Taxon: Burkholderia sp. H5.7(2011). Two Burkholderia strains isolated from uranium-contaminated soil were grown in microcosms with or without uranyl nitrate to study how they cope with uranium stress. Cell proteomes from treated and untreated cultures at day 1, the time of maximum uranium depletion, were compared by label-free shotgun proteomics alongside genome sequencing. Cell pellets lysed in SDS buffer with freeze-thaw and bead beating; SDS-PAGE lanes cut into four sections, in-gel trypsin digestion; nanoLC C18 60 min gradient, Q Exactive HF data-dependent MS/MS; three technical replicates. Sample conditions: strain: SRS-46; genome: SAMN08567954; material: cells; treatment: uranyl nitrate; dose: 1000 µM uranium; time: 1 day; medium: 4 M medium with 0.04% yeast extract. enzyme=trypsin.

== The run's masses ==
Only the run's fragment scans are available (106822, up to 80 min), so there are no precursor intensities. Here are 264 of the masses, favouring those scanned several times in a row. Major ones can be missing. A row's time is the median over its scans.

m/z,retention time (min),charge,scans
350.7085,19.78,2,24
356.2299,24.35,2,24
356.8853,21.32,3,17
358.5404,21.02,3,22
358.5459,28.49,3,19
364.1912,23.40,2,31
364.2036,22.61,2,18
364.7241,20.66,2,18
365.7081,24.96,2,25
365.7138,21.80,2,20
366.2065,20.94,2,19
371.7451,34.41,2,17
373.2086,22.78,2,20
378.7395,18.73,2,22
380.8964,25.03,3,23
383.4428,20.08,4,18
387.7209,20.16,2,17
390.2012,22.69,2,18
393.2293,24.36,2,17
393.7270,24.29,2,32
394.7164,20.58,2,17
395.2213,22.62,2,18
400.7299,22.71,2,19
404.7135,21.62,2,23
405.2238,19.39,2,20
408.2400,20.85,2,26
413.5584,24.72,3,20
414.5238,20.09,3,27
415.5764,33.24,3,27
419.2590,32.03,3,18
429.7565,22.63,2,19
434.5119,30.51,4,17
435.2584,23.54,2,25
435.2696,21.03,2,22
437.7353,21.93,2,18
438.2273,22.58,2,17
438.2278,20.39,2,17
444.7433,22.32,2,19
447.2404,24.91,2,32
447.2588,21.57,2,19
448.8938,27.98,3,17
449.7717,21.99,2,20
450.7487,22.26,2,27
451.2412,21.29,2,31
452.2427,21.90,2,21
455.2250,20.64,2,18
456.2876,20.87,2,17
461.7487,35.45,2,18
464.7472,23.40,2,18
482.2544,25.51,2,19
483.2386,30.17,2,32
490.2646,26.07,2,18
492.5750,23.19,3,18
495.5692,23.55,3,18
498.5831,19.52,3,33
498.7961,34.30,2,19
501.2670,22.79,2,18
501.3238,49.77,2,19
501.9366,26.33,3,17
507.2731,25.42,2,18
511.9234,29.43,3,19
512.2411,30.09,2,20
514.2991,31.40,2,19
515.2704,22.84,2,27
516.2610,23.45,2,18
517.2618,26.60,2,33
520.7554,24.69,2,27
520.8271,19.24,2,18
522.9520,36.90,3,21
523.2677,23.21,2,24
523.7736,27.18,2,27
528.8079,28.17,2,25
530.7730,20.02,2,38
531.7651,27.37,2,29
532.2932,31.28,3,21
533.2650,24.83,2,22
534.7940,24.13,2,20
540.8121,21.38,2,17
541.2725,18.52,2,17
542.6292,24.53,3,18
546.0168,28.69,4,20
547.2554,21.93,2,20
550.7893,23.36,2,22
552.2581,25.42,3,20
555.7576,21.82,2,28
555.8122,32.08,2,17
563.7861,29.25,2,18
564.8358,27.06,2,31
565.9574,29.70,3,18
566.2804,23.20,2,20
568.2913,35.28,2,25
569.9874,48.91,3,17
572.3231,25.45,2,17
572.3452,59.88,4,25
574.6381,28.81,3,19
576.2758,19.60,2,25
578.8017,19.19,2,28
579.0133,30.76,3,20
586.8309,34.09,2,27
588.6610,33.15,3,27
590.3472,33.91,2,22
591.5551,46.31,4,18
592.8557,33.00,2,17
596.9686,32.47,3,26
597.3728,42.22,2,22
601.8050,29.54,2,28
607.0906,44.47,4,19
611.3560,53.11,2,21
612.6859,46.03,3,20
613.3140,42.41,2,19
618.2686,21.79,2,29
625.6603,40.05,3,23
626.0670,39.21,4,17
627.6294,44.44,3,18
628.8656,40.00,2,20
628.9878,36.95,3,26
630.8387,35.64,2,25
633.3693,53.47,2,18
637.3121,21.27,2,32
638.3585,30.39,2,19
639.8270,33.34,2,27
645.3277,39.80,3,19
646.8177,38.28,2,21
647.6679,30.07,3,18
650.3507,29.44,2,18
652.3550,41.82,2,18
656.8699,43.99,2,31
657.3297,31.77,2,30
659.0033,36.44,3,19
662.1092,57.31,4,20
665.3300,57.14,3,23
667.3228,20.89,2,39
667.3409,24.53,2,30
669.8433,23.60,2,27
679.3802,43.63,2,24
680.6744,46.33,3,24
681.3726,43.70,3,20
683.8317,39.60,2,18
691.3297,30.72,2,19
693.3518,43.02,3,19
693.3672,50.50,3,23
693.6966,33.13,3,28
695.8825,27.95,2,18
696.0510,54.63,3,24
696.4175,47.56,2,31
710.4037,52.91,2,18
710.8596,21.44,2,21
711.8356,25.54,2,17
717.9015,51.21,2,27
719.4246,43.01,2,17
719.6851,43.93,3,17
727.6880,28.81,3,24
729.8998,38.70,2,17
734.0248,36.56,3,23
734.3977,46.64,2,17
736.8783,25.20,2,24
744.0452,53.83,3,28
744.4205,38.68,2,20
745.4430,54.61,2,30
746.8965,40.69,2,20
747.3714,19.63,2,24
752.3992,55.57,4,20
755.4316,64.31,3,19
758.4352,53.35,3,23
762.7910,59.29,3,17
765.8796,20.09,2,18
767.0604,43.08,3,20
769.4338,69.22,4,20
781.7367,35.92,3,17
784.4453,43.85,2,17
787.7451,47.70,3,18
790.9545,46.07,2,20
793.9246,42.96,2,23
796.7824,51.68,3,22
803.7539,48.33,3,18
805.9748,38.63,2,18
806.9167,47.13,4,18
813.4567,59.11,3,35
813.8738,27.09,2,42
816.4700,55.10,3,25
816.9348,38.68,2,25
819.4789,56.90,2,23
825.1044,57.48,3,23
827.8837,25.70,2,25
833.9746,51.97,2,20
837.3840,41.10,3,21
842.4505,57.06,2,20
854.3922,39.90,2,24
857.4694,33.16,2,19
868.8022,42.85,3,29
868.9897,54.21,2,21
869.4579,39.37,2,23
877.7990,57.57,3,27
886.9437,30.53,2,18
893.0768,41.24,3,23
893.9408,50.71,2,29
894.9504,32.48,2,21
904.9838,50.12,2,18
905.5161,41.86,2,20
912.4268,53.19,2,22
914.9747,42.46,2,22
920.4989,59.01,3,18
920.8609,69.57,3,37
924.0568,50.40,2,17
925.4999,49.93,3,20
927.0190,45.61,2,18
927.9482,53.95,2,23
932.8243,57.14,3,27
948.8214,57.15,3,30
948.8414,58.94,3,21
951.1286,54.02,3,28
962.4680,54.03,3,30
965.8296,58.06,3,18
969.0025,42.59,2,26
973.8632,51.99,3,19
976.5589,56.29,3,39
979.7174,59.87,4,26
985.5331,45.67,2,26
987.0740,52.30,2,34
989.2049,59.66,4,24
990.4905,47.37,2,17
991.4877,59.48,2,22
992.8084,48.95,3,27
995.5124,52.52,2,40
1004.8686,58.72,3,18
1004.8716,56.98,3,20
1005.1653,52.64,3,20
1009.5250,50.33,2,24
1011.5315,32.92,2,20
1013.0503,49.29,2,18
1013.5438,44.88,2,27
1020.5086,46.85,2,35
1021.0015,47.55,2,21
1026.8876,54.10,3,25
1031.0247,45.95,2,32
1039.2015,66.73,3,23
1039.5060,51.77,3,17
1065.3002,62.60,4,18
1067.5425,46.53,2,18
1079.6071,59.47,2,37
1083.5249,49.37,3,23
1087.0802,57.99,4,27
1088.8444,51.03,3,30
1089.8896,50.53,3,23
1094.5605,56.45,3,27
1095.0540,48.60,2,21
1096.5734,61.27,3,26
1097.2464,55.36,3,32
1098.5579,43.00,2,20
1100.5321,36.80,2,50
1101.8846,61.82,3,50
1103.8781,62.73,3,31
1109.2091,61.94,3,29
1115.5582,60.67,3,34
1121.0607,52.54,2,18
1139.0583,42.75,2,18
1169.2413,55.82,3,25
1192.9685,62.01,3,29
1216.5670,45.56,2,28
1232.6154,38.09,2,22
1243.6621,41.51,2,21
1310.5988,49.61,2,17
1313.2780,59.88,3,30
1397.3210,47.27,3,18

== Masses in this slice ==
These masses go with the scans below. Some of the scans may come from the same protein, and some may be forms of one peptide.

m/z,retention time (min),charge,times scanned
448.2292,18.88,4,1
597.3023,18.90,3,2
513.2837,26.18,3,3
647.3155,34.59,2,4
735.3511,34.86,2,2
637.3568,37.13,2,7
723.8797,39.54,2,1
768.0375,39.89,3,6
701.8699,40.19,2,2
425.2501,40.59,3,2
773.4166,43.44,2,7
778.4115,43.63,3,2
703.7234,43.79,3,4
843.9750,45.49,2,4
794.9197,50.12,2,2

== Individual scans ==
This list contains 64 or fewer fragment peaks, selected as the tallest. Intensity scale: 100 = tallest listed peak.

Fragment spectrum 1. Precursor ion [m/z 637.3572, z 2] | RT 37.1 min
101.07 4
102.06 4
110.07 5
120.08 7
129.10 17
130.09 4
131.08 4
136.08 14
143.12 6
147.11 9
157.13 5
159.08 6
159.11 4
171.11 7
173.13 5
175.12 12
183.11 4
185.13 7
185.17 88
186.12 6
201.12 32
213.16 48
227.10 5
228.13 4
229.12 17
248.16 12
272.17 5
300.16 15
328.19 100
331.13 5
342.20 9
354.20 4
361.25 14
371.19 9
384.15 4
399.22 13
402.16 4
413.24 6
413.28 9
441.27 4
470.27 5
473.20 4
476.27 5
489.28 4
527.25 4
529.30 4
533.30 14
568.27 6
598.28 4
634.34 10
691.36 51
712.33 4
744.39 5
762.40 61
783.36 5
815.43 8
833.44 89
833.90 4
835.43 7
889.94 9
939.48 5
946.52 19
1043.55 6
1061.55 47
Labelled peaks:
| m/z | ion |
|---|---|
| 328.19 | b3 |
| 833.44 | y9 |
| 185.17 | a2 |
| 762.40 | y8 |
| 691.36 | y7 |
| 213.16 | b2 |
| 1061.55 | y11 |
| 201.12 | int(LD-28) |
| 946.52 | y10 |
| 129.10 | y1-18 |
| 229.12 | int(LD) |
| 300.16 | int(DIA) |
| 361.25 | y3 |
| 533.30 | y5 |
| 248.16 | y2 |
| 634.34 | y6 |
| 342.20 | int(LDI) |
| 147.11 | y1 |
| 413.28 | a4 |
| 371.19 | int(DIAA) |
| 815.43 | y9-18 |
| 185.13 | int(IA) |
| 159.08 | int(GT) |
| 413.24 | int(LDIA) |
| 744.39 | y8-18 |
| 331.13 | int(GTGD) |
| 476.27 | y4 |
| 157.13 | int(IA-28) |
| 131.08 | int(GT-28) |
| 441.27 | b4 |
| 130.09 | y1-17 |
Interpretation: VLDIAAGTGDLTK
ID confidence: high, 99%
Source protein: Ubiquinone/menaquinone biosynthesis C-methyltransferase UbiE (ubiE, A0AAQ0JN74, Burkholderia cepacia)

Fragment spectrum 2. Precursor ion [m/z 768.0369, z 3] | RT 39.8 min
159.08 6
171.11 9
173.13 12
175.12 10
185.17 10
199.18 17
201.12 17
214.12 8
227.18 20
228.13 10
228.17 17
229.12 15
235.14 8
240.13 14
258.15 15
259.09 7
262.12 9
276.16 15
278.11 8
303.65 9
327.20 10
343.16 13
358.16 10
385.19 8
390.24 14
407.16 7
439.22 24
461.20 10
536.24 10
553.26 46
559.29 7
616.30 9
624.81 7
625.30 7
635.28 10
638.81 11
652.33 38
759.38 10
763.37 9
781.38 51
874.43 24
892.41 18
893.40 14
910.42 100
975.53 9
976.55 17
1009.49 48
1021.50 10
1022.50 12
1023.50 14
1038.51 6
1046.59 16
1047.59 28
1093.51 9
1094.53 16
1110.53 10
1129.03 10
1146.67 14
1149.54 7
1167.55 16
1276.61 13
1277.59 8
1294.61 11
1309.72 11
Labelled peaks:
| m/z | ion |
|---|---|
| 910.42 | y7 |
| 781.38 | y6 |
| 1009.49 | y8 |
| 553.26 | y4 |
| 652.33 | y5 |
| 874.43 | b8 |
| 439.22 | y3 |
| 892.41 | y7-18 |
| 201.12 | int(TV) |
| 228.17 | b2 |
| 1167.55 | y10 |
| 229.12 | int(VE) |
| 276.16 | y2 |
| 258.15 | y2-18 |
| 893.40 | y7-17 |
| 1023.50 | b9+2i |
| 343.16 | int(EVN) |
| 1022.50 | b9+i |
| 173.13 | int(TV-28) |
| 1110.53 | y9 |
| 1021.50 | b9 |
| 536.24 | y4-17 |
| 461.20 | int(PFTD) |
| 358.16 | int(VEE) |
| 1093.51 | y9-17 |
| 262.12 | int(FN) |
| 278.11 | int(NY) |
| 214.12 | int(VN) |
| 1149.54 | y10-18 |
| 259.09 | int(EE) |
| 407.16 | int(NYE) |
| 159.08 | int(GT) |
Interpretation: VKEGPFTDFNGTVEEVNYEK
ID confidence: high, 99%
Source protein: Transcription termination/antitermination protein NusG (nusG, A0A104IIK0, Burkholderia ubonensis)

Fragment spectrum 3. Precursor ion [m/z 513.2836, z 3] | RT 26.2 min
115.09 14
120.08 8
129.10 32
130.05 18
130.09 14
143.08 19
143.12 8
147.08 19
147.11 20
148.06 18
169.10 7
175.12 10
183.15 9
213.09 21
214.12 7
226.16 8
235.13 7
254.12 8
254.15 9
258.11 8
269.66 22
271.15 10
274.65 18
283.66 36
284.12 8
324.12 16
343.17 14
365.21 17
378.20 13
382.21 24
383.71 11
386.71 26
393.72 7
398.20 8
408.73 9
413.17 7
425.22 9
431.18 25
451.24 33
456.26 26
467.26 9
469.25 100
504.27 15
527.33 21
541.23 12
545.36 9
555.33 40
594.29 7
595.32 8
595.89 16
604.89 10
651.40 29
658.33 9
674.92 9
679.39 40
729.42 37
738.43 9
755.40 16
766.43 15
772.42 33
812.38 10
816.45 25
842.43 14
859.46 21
Labelled peaks:
| m/z | ion |
|---|---|
| 469.25 | b4 |
| 679.39 | b6 |
| 283.66 | b5(2+) |
| 772.42 | y6 |
| 451.24 | b4-18 |
| 129.10 | y1-18 |
| 651.40 | a6 |
| 386.71 | y6(2+) |
| 859.46 | y7 |
| 147.11 | y1 |
| 274.65 | b5-18(2+) |
| 755.40 | y6-17 |
| 766.43 | b7 |
| 504.27 | y4 |
| 842.43 | y7-17 |
| 130.09 | y1-17 |
| 378.20 | y6-17(2+) |
| 383.71 | b7(2+) |
| 271.15 | b2 |
| 738.43 | a7 |
| 398.20 | int(PK[Carbamyl]E) |
| 254.12 | b2-17 |
| 235.13 | b4(2+) |
Interpretation: NRPTPISPK[Carbamyl]EVEK
ID confidence: fairly high, 90%
Source protein: Transcription termination/antitermination protein NusG (nusG, A0A104IIK0, Burkholderia ubonensis)

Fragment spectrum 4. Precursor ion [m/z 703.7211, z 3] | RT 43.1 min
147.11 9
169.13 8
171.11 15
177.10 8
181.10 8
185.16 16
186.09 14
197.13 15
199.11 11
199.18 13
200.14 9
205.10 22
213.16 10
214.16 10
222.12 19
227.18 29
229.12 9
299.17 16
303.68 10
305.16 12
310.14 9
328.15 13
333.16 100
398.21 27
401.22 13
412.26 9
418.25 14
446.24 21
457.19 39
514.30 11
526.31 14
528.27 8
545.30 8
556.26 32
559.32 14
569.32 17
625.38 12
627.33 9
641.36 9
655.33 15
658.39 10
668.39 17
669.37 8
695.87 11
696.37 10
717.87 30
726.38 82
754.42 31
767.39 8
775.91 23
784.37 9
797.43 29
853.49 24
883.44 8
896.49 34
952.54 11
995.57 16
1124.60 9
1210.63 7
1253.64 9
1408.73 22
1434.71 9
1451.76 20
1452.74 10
Labelled peaks:
| m/z | ion |
|---|---|
| 333.16 | b3 |
| 726.38 | y13(2+) |
| 457.19 | int(PTEE) |
| 896.49 | y8 |
| 556.26 | int(PTEEV) |
| 717.87 | y13-17(2+) |
| 797.43 | y7 |
| 227.18 | int(IL) |
| 398.21 | y4 |
| 775.91 | y14(2+) |
| 205.10 | b2 |
| 446.24 | b4 |
| 1451.76 | y13 |
| 668.39 | y6 |
| 569.32 | y5 |
| 995.57 | y9 |
| 185.16 | int(LV-28) |
| 299.17 | int(GQI) |
| 171.11 | int(PT-28) |
| 197.13 | int(VP) |
| 655.33 | int(PTEEVV) |
| 186.09 | int(GQ) |
| 559.32 | b5 |
| 418.25 | a4 |
| 328.15 | int(PTE) |
| 199.18 | int(IL-28) |
| 305.16 | a3 |
| 199.11 | int(PT) |
| 213.16 | int(LV) |
| 658.39 | b6 |
| 147.11 | y1 |
| 310.14 | int(PTE-18) |
| 1253.64 | y11 |
| 229.12 | int(EV) |
| 1434.71 | y13-17 |
| 641.36 | b6-17 |
| 412.26 | int(GQIL) |
| 1124.60 | y10 |
| 627.33 | y11(2+) |
| 181.10 | int(PT-18) |
| 169.13 | int(VP-28) |
| 177.10 | a2 |
| 767.39 | y14-17(2+) |
Interpretation: FGQILVPTEEVVEVK[Carbamyl]GGHK
ID confidence: medium, 75%
Source protein: Transcription termination/antitermination protein NusG (nusG, A0A104IIK0, Burkholderia ubonensis), if the peptide is right

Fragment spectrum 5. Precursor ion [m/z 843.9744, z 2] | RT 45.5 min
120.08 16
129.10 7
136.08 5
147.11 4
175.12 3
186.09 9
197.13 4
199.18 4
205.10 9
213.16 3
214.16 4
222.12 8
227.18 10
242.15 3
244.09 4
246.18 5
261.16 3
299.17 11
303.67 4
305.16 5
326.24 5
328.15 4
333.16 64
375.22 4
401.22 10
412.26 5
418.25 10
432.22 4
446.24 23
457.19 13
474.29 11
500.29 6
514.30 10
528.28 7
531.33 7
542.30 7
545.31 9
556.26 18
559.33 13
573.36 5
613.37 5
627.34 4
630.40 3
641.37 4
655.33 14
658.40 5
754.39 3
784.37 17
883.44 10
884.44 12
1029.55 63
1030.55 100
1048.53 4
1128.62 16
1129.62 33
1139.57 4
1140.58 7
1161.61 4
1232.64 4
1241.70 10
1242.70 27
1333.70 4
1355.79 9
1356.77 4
Labelled peaks:
| m/z | ion |
|---|---|
| 333.16 | b3 |
| 1029.55 | y9 |
| 446.24 | b4 |
| 556.26 | int(PTEEV) |
| 1128.62 | y10 |
| 120.08 | imm. F |
| 655.33 | int(PTEEVV) |
| 559.33 | b5 |
| 474.29 | y4 |
| 299.17 | int(GQI) |
| 418.25 | a4 |
| 1241.70 | y11 |
| 205.10 | b2 |
| 542.30 | b5-17 |
| 129.10 | y1-18 |
| 531.33 | a5 |
| 658.40 | b6 |
| 305.16 | a3 |
| 246.18 | y2 |
| 573.36 | y5 |
| 326.24 | int(ILV) |
| 147.11 | y1 |
| 375.22 | y3 |
| 641.37 | b6-17 |
| 328.15 | int(PTE) |
| 630.40 | a6 |
Interpretation: FGQILVPTEEVVEVK
ID confidence: high, 99%
Source protein: Transcription termination/antitermination protein NusG (nusG, A0A104IIK0, Burkholderia ubonensis)

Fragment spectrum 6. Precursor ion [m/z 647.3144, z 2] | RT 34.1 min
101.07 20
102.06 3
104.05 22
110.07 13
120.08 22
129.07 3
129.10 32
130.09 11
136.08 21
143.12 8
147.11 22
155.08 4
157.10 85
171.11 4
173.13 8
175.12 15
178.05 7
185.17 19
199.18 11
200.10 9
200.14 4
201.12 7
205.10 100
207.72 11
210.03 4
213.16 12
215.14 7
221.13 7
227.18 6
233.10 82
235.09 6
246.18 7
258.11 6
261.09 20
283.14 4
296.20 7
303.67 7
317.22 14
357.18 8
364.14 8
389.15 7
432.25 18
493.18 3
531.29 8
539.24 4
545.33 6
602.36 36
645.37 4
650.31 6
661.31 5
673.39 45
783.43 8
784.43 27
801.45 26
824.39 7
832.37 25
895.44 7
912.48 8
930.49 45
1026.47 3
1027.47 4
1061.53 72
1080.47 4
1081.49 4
Labelled peaks:
| m/z | ion |
|---|---|
| 205.10 | a2 |
| 233.10 | b2 |
| 1061.53 | y10 |
| 930.49 | y9 |
| 673.39 | y7 |
| 602.36 | y6 |
| 129.10 | y1-18 |
| 784.43 | y8-17 |
| 801.45 | y8 |
| 104.05 | imm. M |
| 147.11 | y1 |
| 101.07 | imm. Q |
| 261.09 | int(ME) |
| 432.25 | y4 |
| 317.22 | y3 |
| 130.09 | y1-17 |
| 200.10 | int(QA) |
| 143.12 | int(GL-28) |
| 364.14 | b3 |
| 912.48 | y9-18 |
| 357.18 | int(AGLD) |
| 389.15 | int(MEQ) |
| 246.18 | y2 |
| 258.11 | int(EQ) |
| 545.33 | y5 |
| 171.11 | int(GL) |
| 129.07 | int(AG) |
| 102.06 | imm. E |
| 493.18 | b4 |
Interpretation: TMMEQAGLDAVK
ID confidence: high, 99%
Source protein: Ubiquinone/menaquinone biosynthesis C-methyltransferase UbiE (ubiE, A0AAQ0JN74, Burkholderia cepacia)

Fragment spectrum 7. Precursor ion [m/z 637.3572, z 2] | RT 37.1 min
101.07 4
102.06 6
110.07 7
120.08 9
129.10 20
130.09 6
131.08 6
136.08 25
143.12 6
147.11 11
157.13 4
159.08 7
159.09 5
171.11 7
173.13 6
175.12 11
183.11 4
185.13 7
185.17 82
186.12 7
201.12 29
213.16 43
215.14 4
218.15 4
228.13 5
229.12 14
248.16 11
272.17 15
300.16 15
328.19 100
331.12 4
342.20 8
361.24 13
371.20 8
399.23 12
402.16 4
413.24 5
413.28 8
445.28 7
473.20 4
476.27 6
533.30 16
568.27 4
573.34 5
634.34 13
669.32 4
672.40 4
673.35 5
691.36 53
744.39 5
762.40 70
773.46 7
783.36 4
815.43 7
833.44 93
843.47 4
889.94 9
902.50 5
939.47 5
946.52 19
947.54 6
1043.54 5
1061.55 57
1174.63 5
Same precursor as scan 1 and at about the same time. The peaks in common include scan 1's y4, y5, y6, y7, y8, y9, y10 and y11.
Labelled peaks:
| m/z | ion |
|---|---|
| 328.19 | b3 |
| 833.44 | y9 |
| 185.17 | a2 |
| 762.40 | y8 |
| 1061.55 | y11 |
| 691.36 | y7 |
| 213.16 | b2 |
| 201.12 | int(LD-28) |
| 129.10 | y1-18 |
| 946.52 | y10 |
| 533.30 | y5 |
| 300.16 | int(DIA) |
| 229.12 | int(LD) |
| 361.24 | y3 |
| 634.34 | y6 |
| 248.16 | y2 |
| 147.11 | y1 |
| 371.20 | int(DIAA) |
| 342.20 | int(LDI) |
| 159.08 | int(GT) |
| 185.13 | int(IA) |
| 815.43 | y9-18 |
| 131.08 | int(GT-28) |
| 130.09 | y1-17 |
| 476.27 | y4 |
| 1043.54 | y11-18 |
| 1174.63 | y12 |
| 744.39 | y8-18 |
| 673.35 | y7-18 |
| 157.13 | int(IA-28) |
| 215.14 | int(LT) |
| 331.12 | int(GTGD) |
Interpretation: VLDIAAGTGDLTK
ID confidence: high, 99%
Source protein: Ubiquinone/menaquinone biosynthesis C-methyltransferase UbiE (ubiE, A0AAQ0JN74, Burkholderia cepacia)

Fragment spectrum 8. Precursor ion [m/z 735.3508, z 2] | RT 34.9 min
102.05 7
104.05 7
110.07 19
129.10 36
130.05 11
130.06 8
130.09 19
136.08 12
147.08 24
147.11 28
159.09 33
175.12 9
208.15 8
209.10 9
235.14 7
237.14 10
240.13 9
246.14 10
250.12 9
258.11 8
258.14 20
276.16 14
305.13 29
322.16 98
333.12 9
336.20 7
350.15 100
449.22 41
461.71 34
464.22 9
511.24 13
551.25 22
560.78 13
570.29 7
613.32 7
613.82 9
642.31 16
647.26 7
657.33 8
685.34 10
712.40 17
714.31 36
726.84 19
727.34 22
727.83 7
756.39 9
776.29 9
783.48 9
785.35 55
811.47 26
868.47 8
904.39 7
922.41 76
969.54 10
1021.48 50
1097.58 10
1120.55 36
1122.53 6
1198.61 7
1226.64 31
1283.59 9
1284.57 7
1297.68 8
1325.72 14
Labelled peaks:
| m/z | ion |
|---|---|
| 350.15 | b2 |
| 322.16 | a2 |
| 922.41 | y8 |
| 785.35 | y7 |
| 1021.48 | y9 |
| 449.22 | b3 |
| 714.31 | y6 |
| 129.10 | y1-18 |
| 1120.55 | y10 |
| 461.71 | y8(2+) |
| 159.09 | imm. W |
| 147.11 | y1 |
| 727.34 | prec-17(2+)+i |
| 551.25 | y5 |
| 258.14 | y2-18 |
| 110.07 | imm. H |
| 130.09 | y1-17 |
| 726.84 | prec-17(2+) |
| 642.31 | y11(2+) |
| 276.16 | y2 |
| 560.78 | y10(2+) |
| 511.24 | y9(2+) |
| 136.08 | imm. Y |
| 685.34 | b5 |
| 237.14 | int(VH) |
| 464.22 | y4 |
| 756.39 | b6 |
| 209.10 | int(HA) |
| 102.05 | imm. E |
| 336.20 | int(VVH) |
| 104.05 | imm. M |
Interpretation: WYVVHAYSGMEK
ID confidence: high, 99%
Source protein: Transcription termination/antitermination protein NusG (nusG, A0A104IIK0, Burkholderia ubonensis)

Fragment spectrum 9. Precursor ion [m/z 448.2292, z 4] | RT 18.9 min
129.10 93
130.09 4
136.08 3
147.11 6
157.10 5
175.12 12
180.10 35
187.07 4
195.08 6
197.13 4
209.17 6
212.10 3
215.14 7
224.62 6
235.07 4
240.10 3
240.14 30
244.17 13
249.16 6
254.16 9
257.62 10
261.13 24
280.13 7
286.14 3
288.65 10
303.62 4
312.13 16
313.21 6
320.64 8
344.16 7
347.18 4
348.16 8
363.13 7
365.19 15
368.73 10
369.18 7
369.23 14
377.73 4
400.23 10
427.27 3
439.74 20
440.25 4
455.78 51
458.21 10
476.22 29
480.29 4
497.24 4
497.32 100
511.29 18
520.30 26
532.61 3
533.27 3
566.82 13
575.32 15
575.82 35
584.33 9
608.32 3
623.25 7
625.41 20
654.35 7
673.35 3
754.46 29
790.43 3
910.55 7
Labelled peaks:
| m/z | ion |
|---|---|
| 497.32 | y4 |
| 129.10 | y1-18 |
| 455.78 | y8(2+) |
| 575.82 | y10-17(2+) |
| 476.22 | b4 |
| 754.46 | y6 |
| 520.30 | y9(2+) |
| 261.13 | b2 |
| 625.41 | y5 |
| 511.29 | y9-18(2+) |
| 575.32 | y10-18(2+) |
| 244.17 | y2 |
| 458.21 | b4-18 |
| 368.73 | y6-18(2+) |
| 584.33 | y10(2+) |
| 254.16 | int(PR) |
| 348.16 | b3 |
| 363.13 | int(M[Oxidation]SQ) |
| 623.25 | b5 |
| 910.55 | y8 |
| 147.11 | y1 |
| 313.21 | y5(2+) |
| 249.16 | y4(2+) |
| 157.10 | int(GV) |
| 480.29 | y4-17 |
| 130.09 | y1-17 |
| 187.07 | int(EG) |
| 197.13 | b2-64 |
| 235.07 | int(M[Oxidation]S) |
| 377.73 | y6(2+) |
| 427.27 | y7(2+) |
| 286.14 | int(EGV) |
Interpretation: IM[Oxidation]SQM[Oxidation]QEGVEKPRPK
ID confidence: high, 99%
Source protein: Transcription termination/antitermination protein NusG (nusG, A0A104IIK0, Burkholderia ubonensis)

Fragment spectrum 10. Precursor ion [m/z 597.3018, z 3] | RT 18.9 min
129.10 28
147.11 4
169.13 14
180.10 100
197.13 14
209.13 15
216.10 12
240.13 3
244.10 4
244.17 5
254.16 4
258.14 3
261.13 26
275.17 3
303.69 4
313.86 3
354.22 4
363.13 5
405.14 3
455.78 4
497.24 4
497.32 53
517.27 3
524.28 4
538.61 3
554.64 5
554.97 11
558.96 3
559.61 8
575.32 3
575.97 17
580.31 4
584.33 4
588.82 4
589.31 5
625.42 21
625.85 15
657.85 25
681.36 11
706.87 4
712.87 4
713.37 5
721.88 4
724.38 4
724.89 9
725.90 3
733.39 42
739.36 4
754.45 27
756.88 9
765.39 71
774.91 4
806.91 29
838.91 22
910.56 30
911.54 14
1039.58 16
Same neutral mass as scan 9, at another charge and at about the same time. The peaks in common include that scan's b2, y1, y2, y4, y5, y8, y8(2+) and y10(2+).
Labelled peaks:
| m/z | ion |
|---|---|
| 765.39 | y13(2+) |
| 497.32 | y4 |
| 733.39 | y13-64(2+) |
| 910.56 | y8 |
| 806.91 | y14-64(2+) |
| 129.10 | y1-18 |
| 261.13 | b2 |
| 657.85 | y11(2+) |
| 838.91 | y14(2+) |
| 625.42 | y5 |
| 575.97 | prec-64(3+) |
| 1039.58 | y9 |
| 625.85 | y11-64(2+) |
| 197.13 | b2-64 |
| 216.10 | int(SQ) |
| 756.88 | y13-17(2+) |
| 559.61 | y14(3+) |
| 244.17 | y2 |
| 363.13 | int(M[Oxidation]SQ) |
| 713.37 | y12-17(2+) |
| 721.88 | y12(2+) |
| 455.78 | y8(2+) |
| 584.33 | y10(2+) |
| 147.11 | y1 |
| 254.16 | int(PR) |
| 712.87 | y12-18(2+) |
| 575.32 | y10-18(2+) |
| 258.14 | int(EK) |
| 405.14 | int(M[Oxidation]QE) |
| 240.13 | int(EK-18) |
Interpretation: IM[Oxidation]SQM[Oxidation]QEGVEKPRPK
ID confidence: high, 99%
Source protein: Transcription termination/antitermination protein NusG (nusG, A0A104IIK0, Burkholderia ubonensis)

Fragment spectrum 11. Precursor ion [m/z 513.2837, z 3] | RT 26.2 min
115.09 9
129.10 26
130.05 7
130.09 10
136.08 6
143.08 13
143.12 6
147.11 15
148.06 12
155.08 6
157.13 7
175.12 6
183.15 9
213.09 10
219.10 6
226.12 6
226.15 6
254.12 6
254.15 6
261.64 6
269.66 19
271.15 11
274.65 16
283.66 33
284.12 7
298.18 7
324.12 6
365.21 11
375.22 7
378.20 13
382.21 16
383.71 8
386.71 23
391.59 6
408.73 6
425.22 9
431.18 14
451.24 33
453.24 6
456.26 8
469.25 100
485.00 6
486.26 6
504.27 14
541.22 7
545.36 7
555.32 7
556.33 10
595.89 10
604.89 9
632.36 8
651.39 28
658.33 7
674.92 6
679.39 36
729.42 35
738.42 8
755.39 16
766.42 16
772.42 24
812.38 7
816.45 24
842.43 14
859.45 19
The same precursor as scan 3 and at about the same time. The peaks in common include that scan's b6, b7, b7(2+), y1, y4, y6, y6(2+) and y7.
Labelled peaks:
| m/z | ion |
|---|---|
| 469.25 | b4 |
| 679.39 | b6 |
| 283.66 | b5(2+) |
| 451.24 | b4-18 |
| 651.39 | a6 |
| 129.10 | y1-18 |
| 772.42 | y6 |
| 386.71 | y6(2+) |
| 859.45 | y7 |
| 274.65 | b5-18(2+) |
| 755.39 | y6-17 |
| 766.42 | b7 |
| 147.11 | y1 |
| 504.27 | y4 |
| 842.43 | y7-17 |
| 378.20 | y6-17(2+) |
| 271.15 | b2 |
| 130.09 | y1-17 |
| 383.71 | b7(2+) |
| 738.42 | a7 |
| 375.22 | y3 |
| 298.18 | int(PIS) |
| 226.12 | b4-18(2+) |
| 486.26 | y4-18 |
| 254.12 | b2-17 |
Interpretation: NRPTPISPK[Carbamyl]EVEK
ID confidence: fairly high, 90%
Source protein: Transcription termination/antitermination protein NusG (nusG, A0A104IIK0, Burkholderia ubonensis)

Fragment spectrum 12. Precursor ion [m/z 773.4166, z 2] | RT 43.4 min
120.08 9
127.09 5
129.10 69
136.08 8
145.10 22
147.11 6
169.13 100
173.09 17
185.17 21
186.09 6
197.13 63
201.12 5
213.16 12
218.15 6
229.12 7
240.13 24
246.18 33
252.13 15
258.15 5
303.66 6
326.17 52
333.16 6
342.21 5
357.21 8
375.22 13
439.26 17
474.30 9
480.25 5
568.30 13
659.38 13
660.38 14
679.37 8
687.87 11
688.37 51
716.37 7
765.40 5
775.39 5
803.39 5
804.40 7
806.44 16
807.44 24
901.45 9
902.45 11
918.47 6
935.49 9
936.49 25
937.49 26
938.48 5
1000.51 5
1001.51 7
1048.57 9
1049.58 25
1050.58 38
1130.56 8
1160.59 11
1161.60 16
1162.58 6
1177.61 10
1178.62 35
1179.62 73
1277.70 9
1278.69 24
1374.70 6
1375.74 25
Labelled peaks:
| m/z | ion |
|---|---|
| 246.18 | y2 |
| 145.10 | a2 |
| 173.09 | b2 |
| 806.44 | y7 |
| 252.13 | b3-18 |
| 375.22 | y3 |
| 659.38 | y6 |
| 1160.59 | y10-17 |
| 1177.61 | y10 |
| 120.08 | imm. F |
| 474.30 | y4 |
| 935.49 | y8 |
| 1048.57 | y9 |
| 357.21 | y3-18 |
| 480.25 | b5-18 |
Interpretation: ATPVELEFGQVEKV
ID confidence: high, 99%
Source protein: Transcription termination/antitermination protein NusG (nusG, A0A104IIK0, Burkholderia ubonensis)

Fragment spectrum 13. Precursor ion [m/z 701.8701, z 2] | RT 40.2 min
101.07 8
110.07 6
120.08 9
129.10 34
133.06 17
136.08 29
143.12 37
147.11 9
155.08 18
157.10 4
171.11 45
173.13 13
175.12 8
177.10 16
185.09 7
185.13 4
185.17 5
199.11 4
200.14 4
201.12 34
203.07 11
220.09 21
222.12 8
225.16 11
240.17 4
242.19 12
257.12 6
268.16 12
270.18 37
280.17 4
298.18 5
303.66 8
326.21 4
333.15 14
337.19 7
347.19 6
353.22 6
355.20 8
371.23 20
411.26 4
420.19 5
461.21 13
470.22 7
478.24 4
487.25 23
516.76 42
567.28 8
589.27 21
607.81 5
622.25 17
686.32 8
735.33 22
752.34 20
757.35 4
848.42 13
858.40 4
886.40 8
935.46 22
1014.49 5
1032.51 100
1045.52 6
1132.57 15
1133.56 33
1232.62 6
Labelled peaks:
| m/z | ion |
|---|---|
| 1032.51 | y9 |
| 171.11 | b2 |
| 516.76 | y9(2+) |
| 270.18 | b3 |
| 143.12 | a2 |
| 201.12 | int(VT) |
| 129.10 | y1-18 |
| 1133.56 | y10 |
| 735.33 | y6 |
| 935.46 | y8 |
| 371.23 | b4 |
| 622.25 | y5 |
| 848.42 | y7 |
| 173.13 | int(VT-28) |
| 242.19 | a3 |
| 147.11 | y1 |
| 686.32 | int(PSLLC[Carbamidomethyl]D) |
| 567.28 | y10(2+) |
| 185.09 | int(PS) |
| 1232.62 | y11 |
| 347.19 | y3 |
| 353.22 | b4-18 |
| 298.18 | int(VTP) |
| 607.81 | y11-18(2+) |
| 1014.49 | y9-18 |
| 280.17 | int(VTP-18) |
| 411.26 | int(IVTP) |
| 199.11 | int(TP) |
| 157.10 | int(PS-28) |
Interpretation: GIVTPSLLC[Carbamidomethyl]DAEK
ID confidence: high, 99%
Source protein: Ubiquinone/menaquinone biosynthesis C-methyltransferase UbiE (ubiE, A0AAQ0JN74, Burkholderia cepacia)

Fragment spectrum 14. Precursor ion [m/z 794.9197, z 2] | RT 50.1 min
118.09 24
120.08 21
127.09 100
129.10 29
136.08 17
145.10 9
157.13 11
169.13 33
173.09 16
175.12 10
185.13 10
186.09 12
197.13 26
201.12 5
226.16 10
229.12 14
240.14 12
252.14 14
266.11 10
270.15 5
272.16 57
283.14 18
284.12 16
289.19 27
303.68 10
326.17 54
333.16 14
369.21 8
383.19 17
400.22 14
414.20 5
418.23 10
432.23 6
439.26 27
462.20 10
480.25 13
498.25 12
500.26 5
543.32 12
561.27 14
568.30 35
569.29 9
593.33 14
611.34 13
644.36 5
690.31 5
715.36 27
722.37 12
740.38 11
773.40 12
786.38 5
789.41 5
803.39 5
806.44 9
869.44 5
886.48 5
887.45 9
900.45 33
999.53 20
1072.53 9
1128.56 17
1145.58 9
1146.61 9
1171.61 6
Against scan 12, this peptide measures about 43.01 Da heavier. Recurring here: that scan's b2. Moved by the same mass: scan 12's y2 to 289.19, y3 to 418.23.
Labelled peaks:
| m/z | ion |
|---|---|
| 272.16 | y2-17 |
| 326.17 | int(PVE) |
| 568.30 | int(PVELE) |
| 439.26 | int(PVEL) |
| 289.19 | y2 |
| 715.36 | int(PVELEF) |
| 118.09 | y1 |
| 120.08 | imm. F |
| 173.09 | b2 |
| 252.14 | b3-18 |
| 593.33 | b6-18 |
| 333.16 | int(FGQ) |
| 400.22 | y3-18 |
| 611.34 | b6 |
| 480.25 | b5-18 |
| 722.37 | b7-18 |
| 498.25 | b5 |
| 740.38 | b7 |
| 418.23 | y3 |
| 462.20 | int(EFGQ) |
| 145.10 | a2 |
| 887.45 | b8 |
| 1072.53 | b10 |
| 369.21 | b4 |
| 432.23 | int(FGQV) |
| 1171.61 | b11 |
| 414.20 | int(GQVE) |
| 500.26 | y4-17 |
| 270.15 | b3 |
| 869.44 | b8-18 |
Interpretation: ATPVELEFGQVEK[Carbamyl]V
ID confidence: fairly high, 90%
Source protein: Transcription termination/antitermination protein NusG (nusG, A0A104IIK0, Burkholderia ubonensis)

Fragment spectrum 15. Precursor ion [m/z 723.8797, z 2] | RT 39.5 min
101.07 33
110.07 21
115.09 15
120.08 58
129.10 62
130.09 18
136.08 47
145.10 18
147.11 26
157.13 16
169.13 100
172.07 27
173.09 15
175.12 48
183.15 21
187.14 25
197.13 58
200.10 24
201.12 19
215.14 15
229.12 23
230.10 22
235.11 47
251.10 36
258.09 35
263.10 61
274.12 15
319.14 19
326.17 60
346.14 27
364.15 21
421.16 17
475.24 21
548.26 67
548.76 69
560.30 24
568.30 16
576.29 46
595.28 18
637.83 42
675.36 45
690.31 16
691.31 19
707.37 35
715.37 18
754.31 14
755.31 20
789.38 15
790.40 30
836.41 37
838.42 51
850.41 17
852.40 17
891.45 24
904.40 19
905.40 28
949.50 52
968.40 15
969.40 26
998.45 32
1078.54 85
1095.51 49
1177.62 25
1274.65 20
Relative to scan 12, this peptide measures about 99.07 Da lighter. The peaks in common include that scan's b2. Shifted by that mass: that scan's y2 to 147.11 (y1 here), y6 to 560.30 (y5 here), y7 to 707.37 (y6 here), y8 to 836.41 (y7 here), y9 to 949.50 (y8 here).
Labelled peaks:
| m/z | ion |
|---|---|
| 1078.54 | y9 |
| 129.10 | y1-18 |
| 326.17 | int(PVE) |
| 120.08 | imm. F |
| 949.50 | y8 |
| 637.83 | y11(2+) |
| 836.41 | y7 |
| 707.37 | y6 |
| 101.07 | imm. Q |
| 147.11 | y1 |
| 1177.62 | y10 |
| 560.30 | y5 |
| 1274.65 | y11 |
| 130.09 | y1-17 |
| 715.37 | prec-17(2+) |
| 145.10 | a2 |
| 568.30 | int(PVELE) |
| 173.09 | b2 |
Interpretation: ATPVELEFGQVEK
ID confidence: high, 99%
Source protein: Transcription termination/antitermination protein NusG (nusG, A0A104IIK0, Burkholderia ubonensis)

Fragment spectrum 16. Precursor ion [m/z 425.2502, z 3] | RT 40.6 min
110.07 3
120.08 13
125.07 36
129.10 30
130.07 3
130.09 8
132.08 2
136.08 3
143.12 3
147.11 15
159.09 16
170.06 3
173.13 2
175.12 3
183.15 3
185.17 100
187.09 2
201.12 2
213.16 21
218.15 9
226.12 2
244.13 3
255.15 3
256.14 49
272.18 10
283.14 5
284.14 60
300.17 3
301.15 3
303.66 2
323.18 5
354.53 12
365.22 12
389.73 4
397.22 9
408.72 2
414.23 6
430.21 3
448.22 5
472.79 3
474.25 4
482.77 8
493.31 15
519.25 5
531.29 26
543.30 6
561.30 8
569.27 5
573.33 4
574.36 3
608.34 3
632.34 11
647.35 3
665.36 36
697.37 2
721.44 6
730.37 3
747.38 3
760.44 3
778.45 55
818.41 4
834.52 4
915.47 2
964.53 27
Labelled peaks:
| m/z | ion |
|---|---|
| 185.17 | a2 |
| 284.14 | int(PW) |
| 778.45 | y7 |
| 256.14 | int(PW-28) |
| 665.36 | y6 |
| 129.10 | y1-18 |
| 964.53 | y8 |
| 531.29 | y9(2+) |
| 213.16 | b2 |
| 159.09 | imm. W |
| 493.31 | y4 |
| 147.11 | y1 |
| 120.08 | imm. F |
| 365.22 | y3 |
| 354.53 | y9(3+) |
| 272.18 | int(WL-28) |
| 397.22 | int(LPW) |
| 218.15 | y2 |
| 130.09 | y1-17 |
| 482.77 | y8(2+) |
| 414.23 | int(LGDK) |
| 569.27 | int(PWLGD) |
| 448.22 | int(GDKF) |
| 474.25 | y8-17(2+) |
| 389.73 | y7(2+) |
| 301.15 | int(GDK) |
| 244.13 | int(DK) |
| 760.44 | y7-18 |
| 608.34 | y5 |
| 300.17 | int(WL) |
| 647.35 | y6-18 |
| 201.12 | y2-17 |
| 697.37 | int(PWLGDK) |
Interpretation: VLPWLGDKFAK
ID confidence: high, 99%
Source protein: Ubiquinone/menaquinone biosynthesis C-methyltransferase UbiE (ubiE, A0AAQ0JN74, Burkholderia cepacia)

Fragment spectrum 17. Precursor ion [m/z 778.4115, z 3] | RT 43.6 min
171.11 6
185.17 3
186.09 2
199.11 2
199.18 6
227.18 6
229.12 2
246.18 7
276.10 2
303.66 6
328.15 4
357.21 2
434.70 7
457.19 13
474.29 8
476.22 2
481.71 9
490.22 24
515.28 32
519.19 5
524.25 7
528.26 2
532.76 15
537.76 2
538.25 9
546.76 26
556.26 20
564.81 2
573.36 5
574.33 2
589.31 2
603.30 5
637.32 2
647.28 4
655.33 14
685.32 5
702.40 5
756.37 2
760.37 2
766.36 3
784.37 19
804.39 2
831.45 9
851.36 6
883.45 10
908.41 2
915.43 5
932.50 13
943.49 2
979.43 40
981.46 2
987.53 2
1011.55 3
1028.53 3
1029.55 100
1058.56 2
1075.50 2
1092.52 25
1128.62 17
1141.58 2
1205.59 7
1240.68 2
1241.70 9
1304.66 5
Relative to scan 5, this peptide measures about 646.28 Da heavier. The peaks in common include scan 5's y2, y4, y5, y9, y10 and y11. Shifted by that mass: scan 5's b2 to 851.36 (b8 here), b3 to 979.43 (b9 here), b4 to 1092.52 (b10 here), b5 to 1205.59 (b11 here), b6 to 1304.66 (b12 here).
Labelled peaks:
| m/z | ion |
|---|---|
| 1029.55 | y9 |
| 979.43 | b9 |
| 515.28 | y9(2+) |
| 546.76 | b10(2+) |
| 1092.52 | b10 |
| 490.22 | b9(2+) |
| 556.26 | int(PTEEV) |
| 1128.62 | y10 |
| 655.33 | int(PTEEVV) |
| 457.19 | int(PTEE) |
| 932.50 | y8 |
| 538.25 | b10-17(2+) |
| 481.71 | b9-17(2+) |
| 831.45 | y7 |
| 1241.70 | y11 |
| 474.29 | y4 |
| 1205.59 | b11 |
| 246.18 | y2 |
| 227.18 | int(IL) |
| 171.11 | int(PT-28) |
| 199.18 | int(IL-28) |
| 851.36 | b8 |
| 1304.66 | b12 |
| 519.19 | b5 |
| 915.43 | b9-64 |
| 573.36 | y5 |
| 702.40 | y6 |
| 603.30 | b11(2+) |
| 647.28 | b6 |
| 328.15 | int(PTE) |
| 1011.55 | y9-18 |
| 276.10 | b3 |
| 186.09 | int(GQ) |
| 357.21 | y3-18 |
| 537.76 | b10-18(2+) |
| 1075.50 | b10-17 |
| 564.81 | y10(2+) |
| 229.12 | int(EV) |
| 199.11 | int(PT) |
Interpretation: AGM[Oxidation]QDKFGQILVPTEEVVEVK
ID confidence: high, 99%
Source protein: Transcription termination/antitermination protein NusG (nusG, A0A104IIK0, Burkholderia ubonensis)

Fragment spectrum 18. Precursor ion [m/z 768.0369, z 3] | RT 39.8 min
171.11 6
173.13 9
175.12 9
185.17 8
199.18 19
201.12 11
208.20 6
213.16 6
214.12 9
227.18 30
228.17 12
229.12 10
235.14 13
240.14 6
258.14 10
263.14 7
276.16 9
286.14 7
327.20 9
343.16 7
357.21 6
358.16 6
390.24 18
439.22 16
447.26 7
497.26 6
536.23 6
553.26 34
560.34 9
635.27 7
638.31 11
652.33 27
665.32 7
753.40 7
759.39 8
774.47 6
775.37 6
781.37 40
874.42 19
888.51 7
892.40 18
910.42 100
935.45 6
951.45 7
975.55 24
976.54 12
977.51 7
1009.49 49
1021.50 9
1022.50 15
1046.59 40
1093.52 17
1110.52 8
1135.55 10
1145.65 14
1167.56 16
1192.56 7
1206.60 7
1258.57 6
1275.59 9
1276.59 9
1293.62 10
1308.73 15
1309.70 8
The same precursor as scan 2 and at about the same time. The peaks in common include scan 2's y3, y4, y5, y6, y7, y8, y9 and y10.
Labelled peaks:
| m/z | ion |
|---|---|
| 910.42 | y7 |
| 1009.49 | y8 |
| 781.37 | y6 |
| 553.26 | y4 |
| 652.33 | y5 |
| 874.42 | b8 |
| 892.40 | y7-18 |
| 439.22 | y3 |
| 1167.56 | y10 |
| 228.17 | b2 |
| 201.12 | int(TV) |
| 638.31 | b12-18(2+) |
| 1293.62 | b12 |
| 229.12 | int(VE) |
| 258.14 | y2-18 |
| 1135.55 | b10 |
| 1276.59 | b12-17 |
| 1275.59 | b12-18 |
| 1021.50 | b9 |
| 214.12 | int(VN) |
| 173.13 | int(TV-28) |
| 276.16 | y2 |
| 1110.52 | y9 |
| 343.16 | int(EVN) |
| 1192.56 | b11 |
| 357.21 | b3 |
| 536.23 | y4-17 |
| 358.16 | int(VEE) |
Interpretation: VKEGPFTDFNGTVEEVNYEK
ID confidence: high, 99%
Source protein: Transcription termination/antitermination protein NusG (nusG, A0A104IIK0, Burkholderia ubonensis)

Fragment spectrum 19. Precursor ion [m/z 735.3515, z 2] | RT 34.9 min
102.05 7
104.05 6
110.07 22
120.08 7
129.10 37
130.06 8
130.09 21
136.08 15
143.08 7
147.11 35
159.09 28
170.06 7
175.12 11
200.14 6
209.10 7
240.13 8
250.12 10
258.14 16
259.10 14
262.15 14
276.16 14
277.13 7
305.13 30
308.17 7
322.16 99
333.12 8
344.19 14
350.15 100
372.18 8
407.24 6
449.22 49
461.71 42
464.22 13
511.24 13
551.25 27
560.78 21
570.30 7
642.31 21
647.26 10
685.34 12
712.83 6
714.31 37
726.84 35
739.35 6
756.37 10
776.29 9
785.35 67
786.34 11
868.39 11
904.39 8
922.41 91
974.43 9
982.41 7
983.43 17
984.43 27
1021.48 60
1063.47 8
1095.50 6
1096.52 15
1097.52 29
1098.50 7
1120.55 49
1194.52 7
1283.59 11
The same precursor as scan 8 and at about the same time. Recurring here: scan 8's y7, y8, y8(2+), y9, y9(2+), y10, y10(2+) and y11(2+).
Labelled peaks:
| m/z | ion |
|---|---|
| 350.15 | b2 |
| 322.16 | a2 |
| 922.41 | y8 |
| 785.35 | y7 |
| 1021.48 | y9 |
| 1120.55 | y10 |
| 449.22 | b3 |
| 461.71 | y8(2+) |
| 714.31 | y6 |
| 129.10 | y1-18 |
| 726.84 | prec-17(2+) |
| 147.11 | y1 |
| 159.09 | imm. W |
| 551.25 | y5 |
| 110.07 | imm. H |
| 642.31 | y11(2+) |
| 560.78 | y10(2+) |
| 130.09 | y1-17 |
| 258.14 | y2-18 |
| 136.08 | imm. Y |
| 276.16 | y2 |
| 511.24 | y9(2+) |
| 464.22 | y4 |
| 685.34 | b5 |
| 756.37 | b6 |
| 904.39 | y8-18 |
| 209.10 | int(HA) |
| 102.05 | imm. E |
| 308.17 | int(VHA) |
| 407.24 | int(VVHA) |
| 104.05 | imm. M |
Interpretation: WYVVHAYSGMEK
ID confidence: high, 99%
Source protein: Transcription termination/antitermination protein NusG (nusG, A0A104IIK0, Burkholderia ubonensis)

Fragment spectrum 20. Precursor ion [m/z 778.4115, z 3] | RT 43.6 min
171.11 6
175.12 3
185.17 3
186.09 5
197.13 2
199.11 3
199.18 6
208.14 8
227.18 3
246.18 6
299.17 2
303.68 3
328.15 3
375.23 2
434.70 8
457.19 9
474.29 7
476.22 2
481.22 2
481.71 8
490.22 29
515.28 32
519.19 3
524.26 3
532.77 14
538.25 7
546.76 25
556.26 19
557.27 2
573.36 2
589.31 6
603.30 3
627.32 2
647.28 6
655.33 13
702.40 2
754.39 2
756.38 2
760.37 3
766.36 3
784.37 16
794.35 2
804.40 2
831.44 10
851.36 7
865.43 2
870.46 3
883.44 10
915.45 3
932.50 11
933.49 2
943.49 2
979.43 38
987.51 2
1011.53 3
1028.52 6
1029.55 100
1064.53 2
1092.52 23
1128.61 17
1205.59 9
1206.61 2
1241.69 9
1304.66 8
Same precursor as scan 17 and at about the same time. Recurring here: that scan's y5, y6, y7, y8, y9, y9(2+), y10 and y11.
Labelled peaks:
| m/z | ion |
|---|---|
| 1029.55 | y9 |
| 979.43 | b9 |
| 515.28 | y9(2+) |
| 490.22 | b9(2+) |
| 546.76 | b10(2+) |
| 1092.52 | b10 |
| 556.26 | int(PTEEV) |
| 1128.61 | y10 |
| 655.33 | int(PTEEVV) |
| 932.50 | y8 |
| 831.44 | y7 |
| 457.19 | int(PTEE) |
| 1241.69 | y11 |
| 1205.59 | b11 |
| 1304.66 | b12 |
| 481.71 | b9-17(2+) |
| 474.29 | y4 |
| 538.25 | b10-17(2+) |
| 851.36 | b8 |
| 246.18 | y2 |
| 647.28 | b6 |
| 171.11 | int(PT-28) |
| 199.18 | int(IL-28) |
| 1028.52 | b10-64 |
| 186.09 | int(GQ) |
| 199.11 | int(PT) |
| 1011.53 | y9-18 |
| 227.18 | int(IL) |
| 519.19 | b5 |
| 603.30 | b11(2+) |
| 328.15 | int(PTE) |
| 299.17 | int(GQI) |
| 794.35 | b7 |
| 197.13 | int(VP) |
| 573.36 | y5 |
| 1064.53 | a10 |
| 375.23 | y3 |
| 702.40 | y6 |
| 481.22 | b9-18(2+) |
Interpretation: AGM[Oxidation]QDKFGQILVPTEEVVEVK
ID confidence: high, 99%
Source protein: Transcription termination/antitermination protein NusG (nusG, A0A104IIK0, Burkholderia ubonensis)

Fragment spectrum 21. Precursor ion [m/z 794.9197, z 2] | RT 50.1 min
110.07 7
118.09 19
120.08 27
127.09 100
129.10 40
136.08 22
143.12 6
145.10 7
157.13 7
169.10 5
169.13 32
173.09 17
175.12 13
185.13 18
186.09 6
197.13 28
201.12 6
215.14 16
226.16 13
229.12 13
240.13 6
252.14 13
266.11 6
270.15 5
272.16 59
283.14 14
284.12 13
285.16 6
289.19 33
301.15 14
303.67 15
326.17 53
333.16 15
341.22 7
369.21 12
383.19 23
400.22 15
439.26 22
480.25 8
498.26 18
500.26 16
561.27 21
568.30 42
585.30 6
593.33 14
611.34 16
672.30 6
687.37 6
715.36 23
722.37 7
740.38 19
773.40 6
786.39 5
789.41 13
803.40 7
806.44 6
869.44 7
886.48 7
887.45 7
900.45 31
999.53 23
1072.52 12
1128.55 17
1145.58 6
The same precursor as scan 14 and at about the same time. The peaks in common include that scan's b4, b5, b6, b7, b8, b10, y1 and y2.
Labelled peaks:
| m/z | ion |
|---|---|
| 272.16 | y2-17 |
| 326.17 | int(PVE) |
| 568.30 | int(PVELE) |
| 289.19 | y2 |
| 120.08 | imm. F |
| 715.36 | int(PVELEF) |
| 439.26 | int(PVEL) |
| 740.38 | b7 |
| 118.09 | y1 |
| 498.26 | b5 |
| 173.09 | b2 |
| 611.34 | b6 |
| 333.16 | int(FGQ) |
| 400.22 | y3-18 |
| 593.33 | b6-18 |
| 252.14 | b3-18 |
| 1072.52 | b10 |
| 369.21 | b4 |
| 480.25 | b5-18 |
| 887.45 | b8 |
| 722.37 | b7-18 |
| 145.10 | a2 |
| 869.44 | b8-18 |
| 341.22 | a4 |
| 285.16 | int(GQV) |
| 270.15 | b3 |
Interpretation: ATPVELEFGQVEK[Carbamyl]V
ID confidence: fairly high, 90%
Source protein: Transcription termination/antitermination protein NusG (nusG, A0A104IIK0, Burkholderia ubonensis)

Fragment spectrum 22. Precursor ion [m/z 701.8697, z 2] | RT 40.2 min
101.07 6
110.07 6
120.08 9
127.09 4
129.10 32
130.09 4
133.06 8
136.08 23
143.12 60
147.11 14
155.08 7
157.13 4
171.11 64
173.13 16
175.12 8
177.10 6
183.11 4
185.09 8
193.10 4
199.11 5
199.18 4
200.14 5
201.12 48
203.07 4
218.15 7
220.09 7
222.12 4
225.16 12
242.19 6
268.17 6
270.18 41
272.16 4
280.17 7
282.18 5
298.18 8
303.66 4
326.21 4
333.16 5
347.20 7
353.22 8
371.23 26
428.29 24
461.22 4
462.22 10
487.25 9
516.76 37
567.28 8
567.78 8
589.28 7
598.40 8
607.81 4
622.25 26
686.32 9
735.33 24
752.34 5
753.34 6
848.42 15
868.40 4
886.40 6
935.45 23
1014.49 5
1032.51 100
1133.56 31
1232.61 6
The same precursor as scan 13 and at about the same time. The peaks in common include that scan's y6, y7, y8, y9, y9(2+), y10, y10(2+) and y11.
Labelled peaks:
| m/z | ion |
|---|---|
| 1032.51 | y9 |
| 171.11 | b2 |
| 143.12 | a2 |
| 201.12 | int(VT) |
| 270.18 | b3 |
| 516.76 | y9(2+) |
| 129.10 | y1-18 |
| 1133.56 | y10 |
| 371.23 | b4 |
| 622.25 | y5 |
| 735.33 | y6 |
| 935.45 | y8 |
| 173.13 | int(VT-28) |
| 848.42 | y7 |
| 147.11 | y1 |
| 462.22 | y4 |
| 567.78 | y10(2+)+i |
| 298.18 | int(VTP) |
| 353.22 | b4-18 |
| 185.09 | int(PS) |
| 567.28 | y10(2+) |
| 280.17 | int(VTP-18) |
| 347.20 | y3 |
| 242.19 | a3 |
| 1232.61 | y11 |
| 1014.49 | y9-18 |
| 199.11 | int(TP) |
| 130.09 | y1-17 |
| 183.11 | int(VT-18) |
| 607.81 | y11-18(2+) |
Interpretation: GIVTPSLLC[Carbamidomethyl]DAEK
ID confidence: high, 98%
Source protein: Ubiquinone/menaquinone biosynthesis C-methyltransferase UbiE (ubiE, A0AAQ0JN74, Burkholderia cepacia)

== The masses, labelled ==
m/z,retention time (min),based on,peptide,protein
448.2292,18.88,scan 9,IM[Oxidation]SQM[Oxidation]QEGVEKPRPK,nusG
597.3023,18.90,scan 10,IM[Oxidation]SQM[Oxidation]QEGVEKPRPK,nusG
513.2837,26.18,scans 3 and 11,NRPTPISPK[Carbamyl]EVEK,nusG
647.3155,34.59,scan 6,TMMEQAGLDAVK,ubiE
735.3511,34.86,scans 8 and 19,WYVVHAYSGMEK,nusG
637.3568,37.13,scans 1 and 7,VLDIAAGTGDLTK,ubiE
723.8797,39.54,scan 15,ATPVELEFGQVEK,nusG
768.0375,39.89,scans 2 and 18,VKEGPFTDFNGTVEEVNYEK,nusG
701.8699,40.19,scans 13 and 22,GIVTPSLLC[Carbamidomethyl]DAEK,ubiE
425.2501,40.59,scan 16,VLPWLGDKFAK,ubiE
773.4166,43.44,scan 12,ATPVELEFGQVEKV,nusG
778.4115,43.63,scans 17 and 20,AGM[Oxidation]QDKFGQILVPTEEVVEVK,nusG
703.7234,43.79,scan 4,FGQILVPTEEVVEVK[Carbamyl]GGHK (uncertain),"nusG, if the peptide is right"
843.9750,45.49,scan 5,FGQILVPTEEVVEVK,nusG
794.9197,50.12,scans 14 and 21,ATPVELEFGQVEK[Carbamyl]V,nusG

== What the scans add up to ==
- Scans 1, 6, 7, 13, 16 and 22: 4 peptides of Ubiquinone/menaquinone biosynthesis C-methyltransferase UbiE (ubiE, A0AAQ0JN74, Burkholderia cepacia). These scans cover residues 62-74, 107-119, 182-192 and 215-226 of its 243 residues.
- Scans 2, 3, 5, 8, 9, 10, 11, 12, 14, 15, 17, 18, 19, 20 and 21: 8 peptides of Transcription termination/antitermination protein NusG (nusG, A0A104IIK0, Burkholderia ubonensis). These scans cover residues 13-24, 37-57, 102-129, 140-159 and 172-185 of its 185 residues. Scan 4 may belong here too.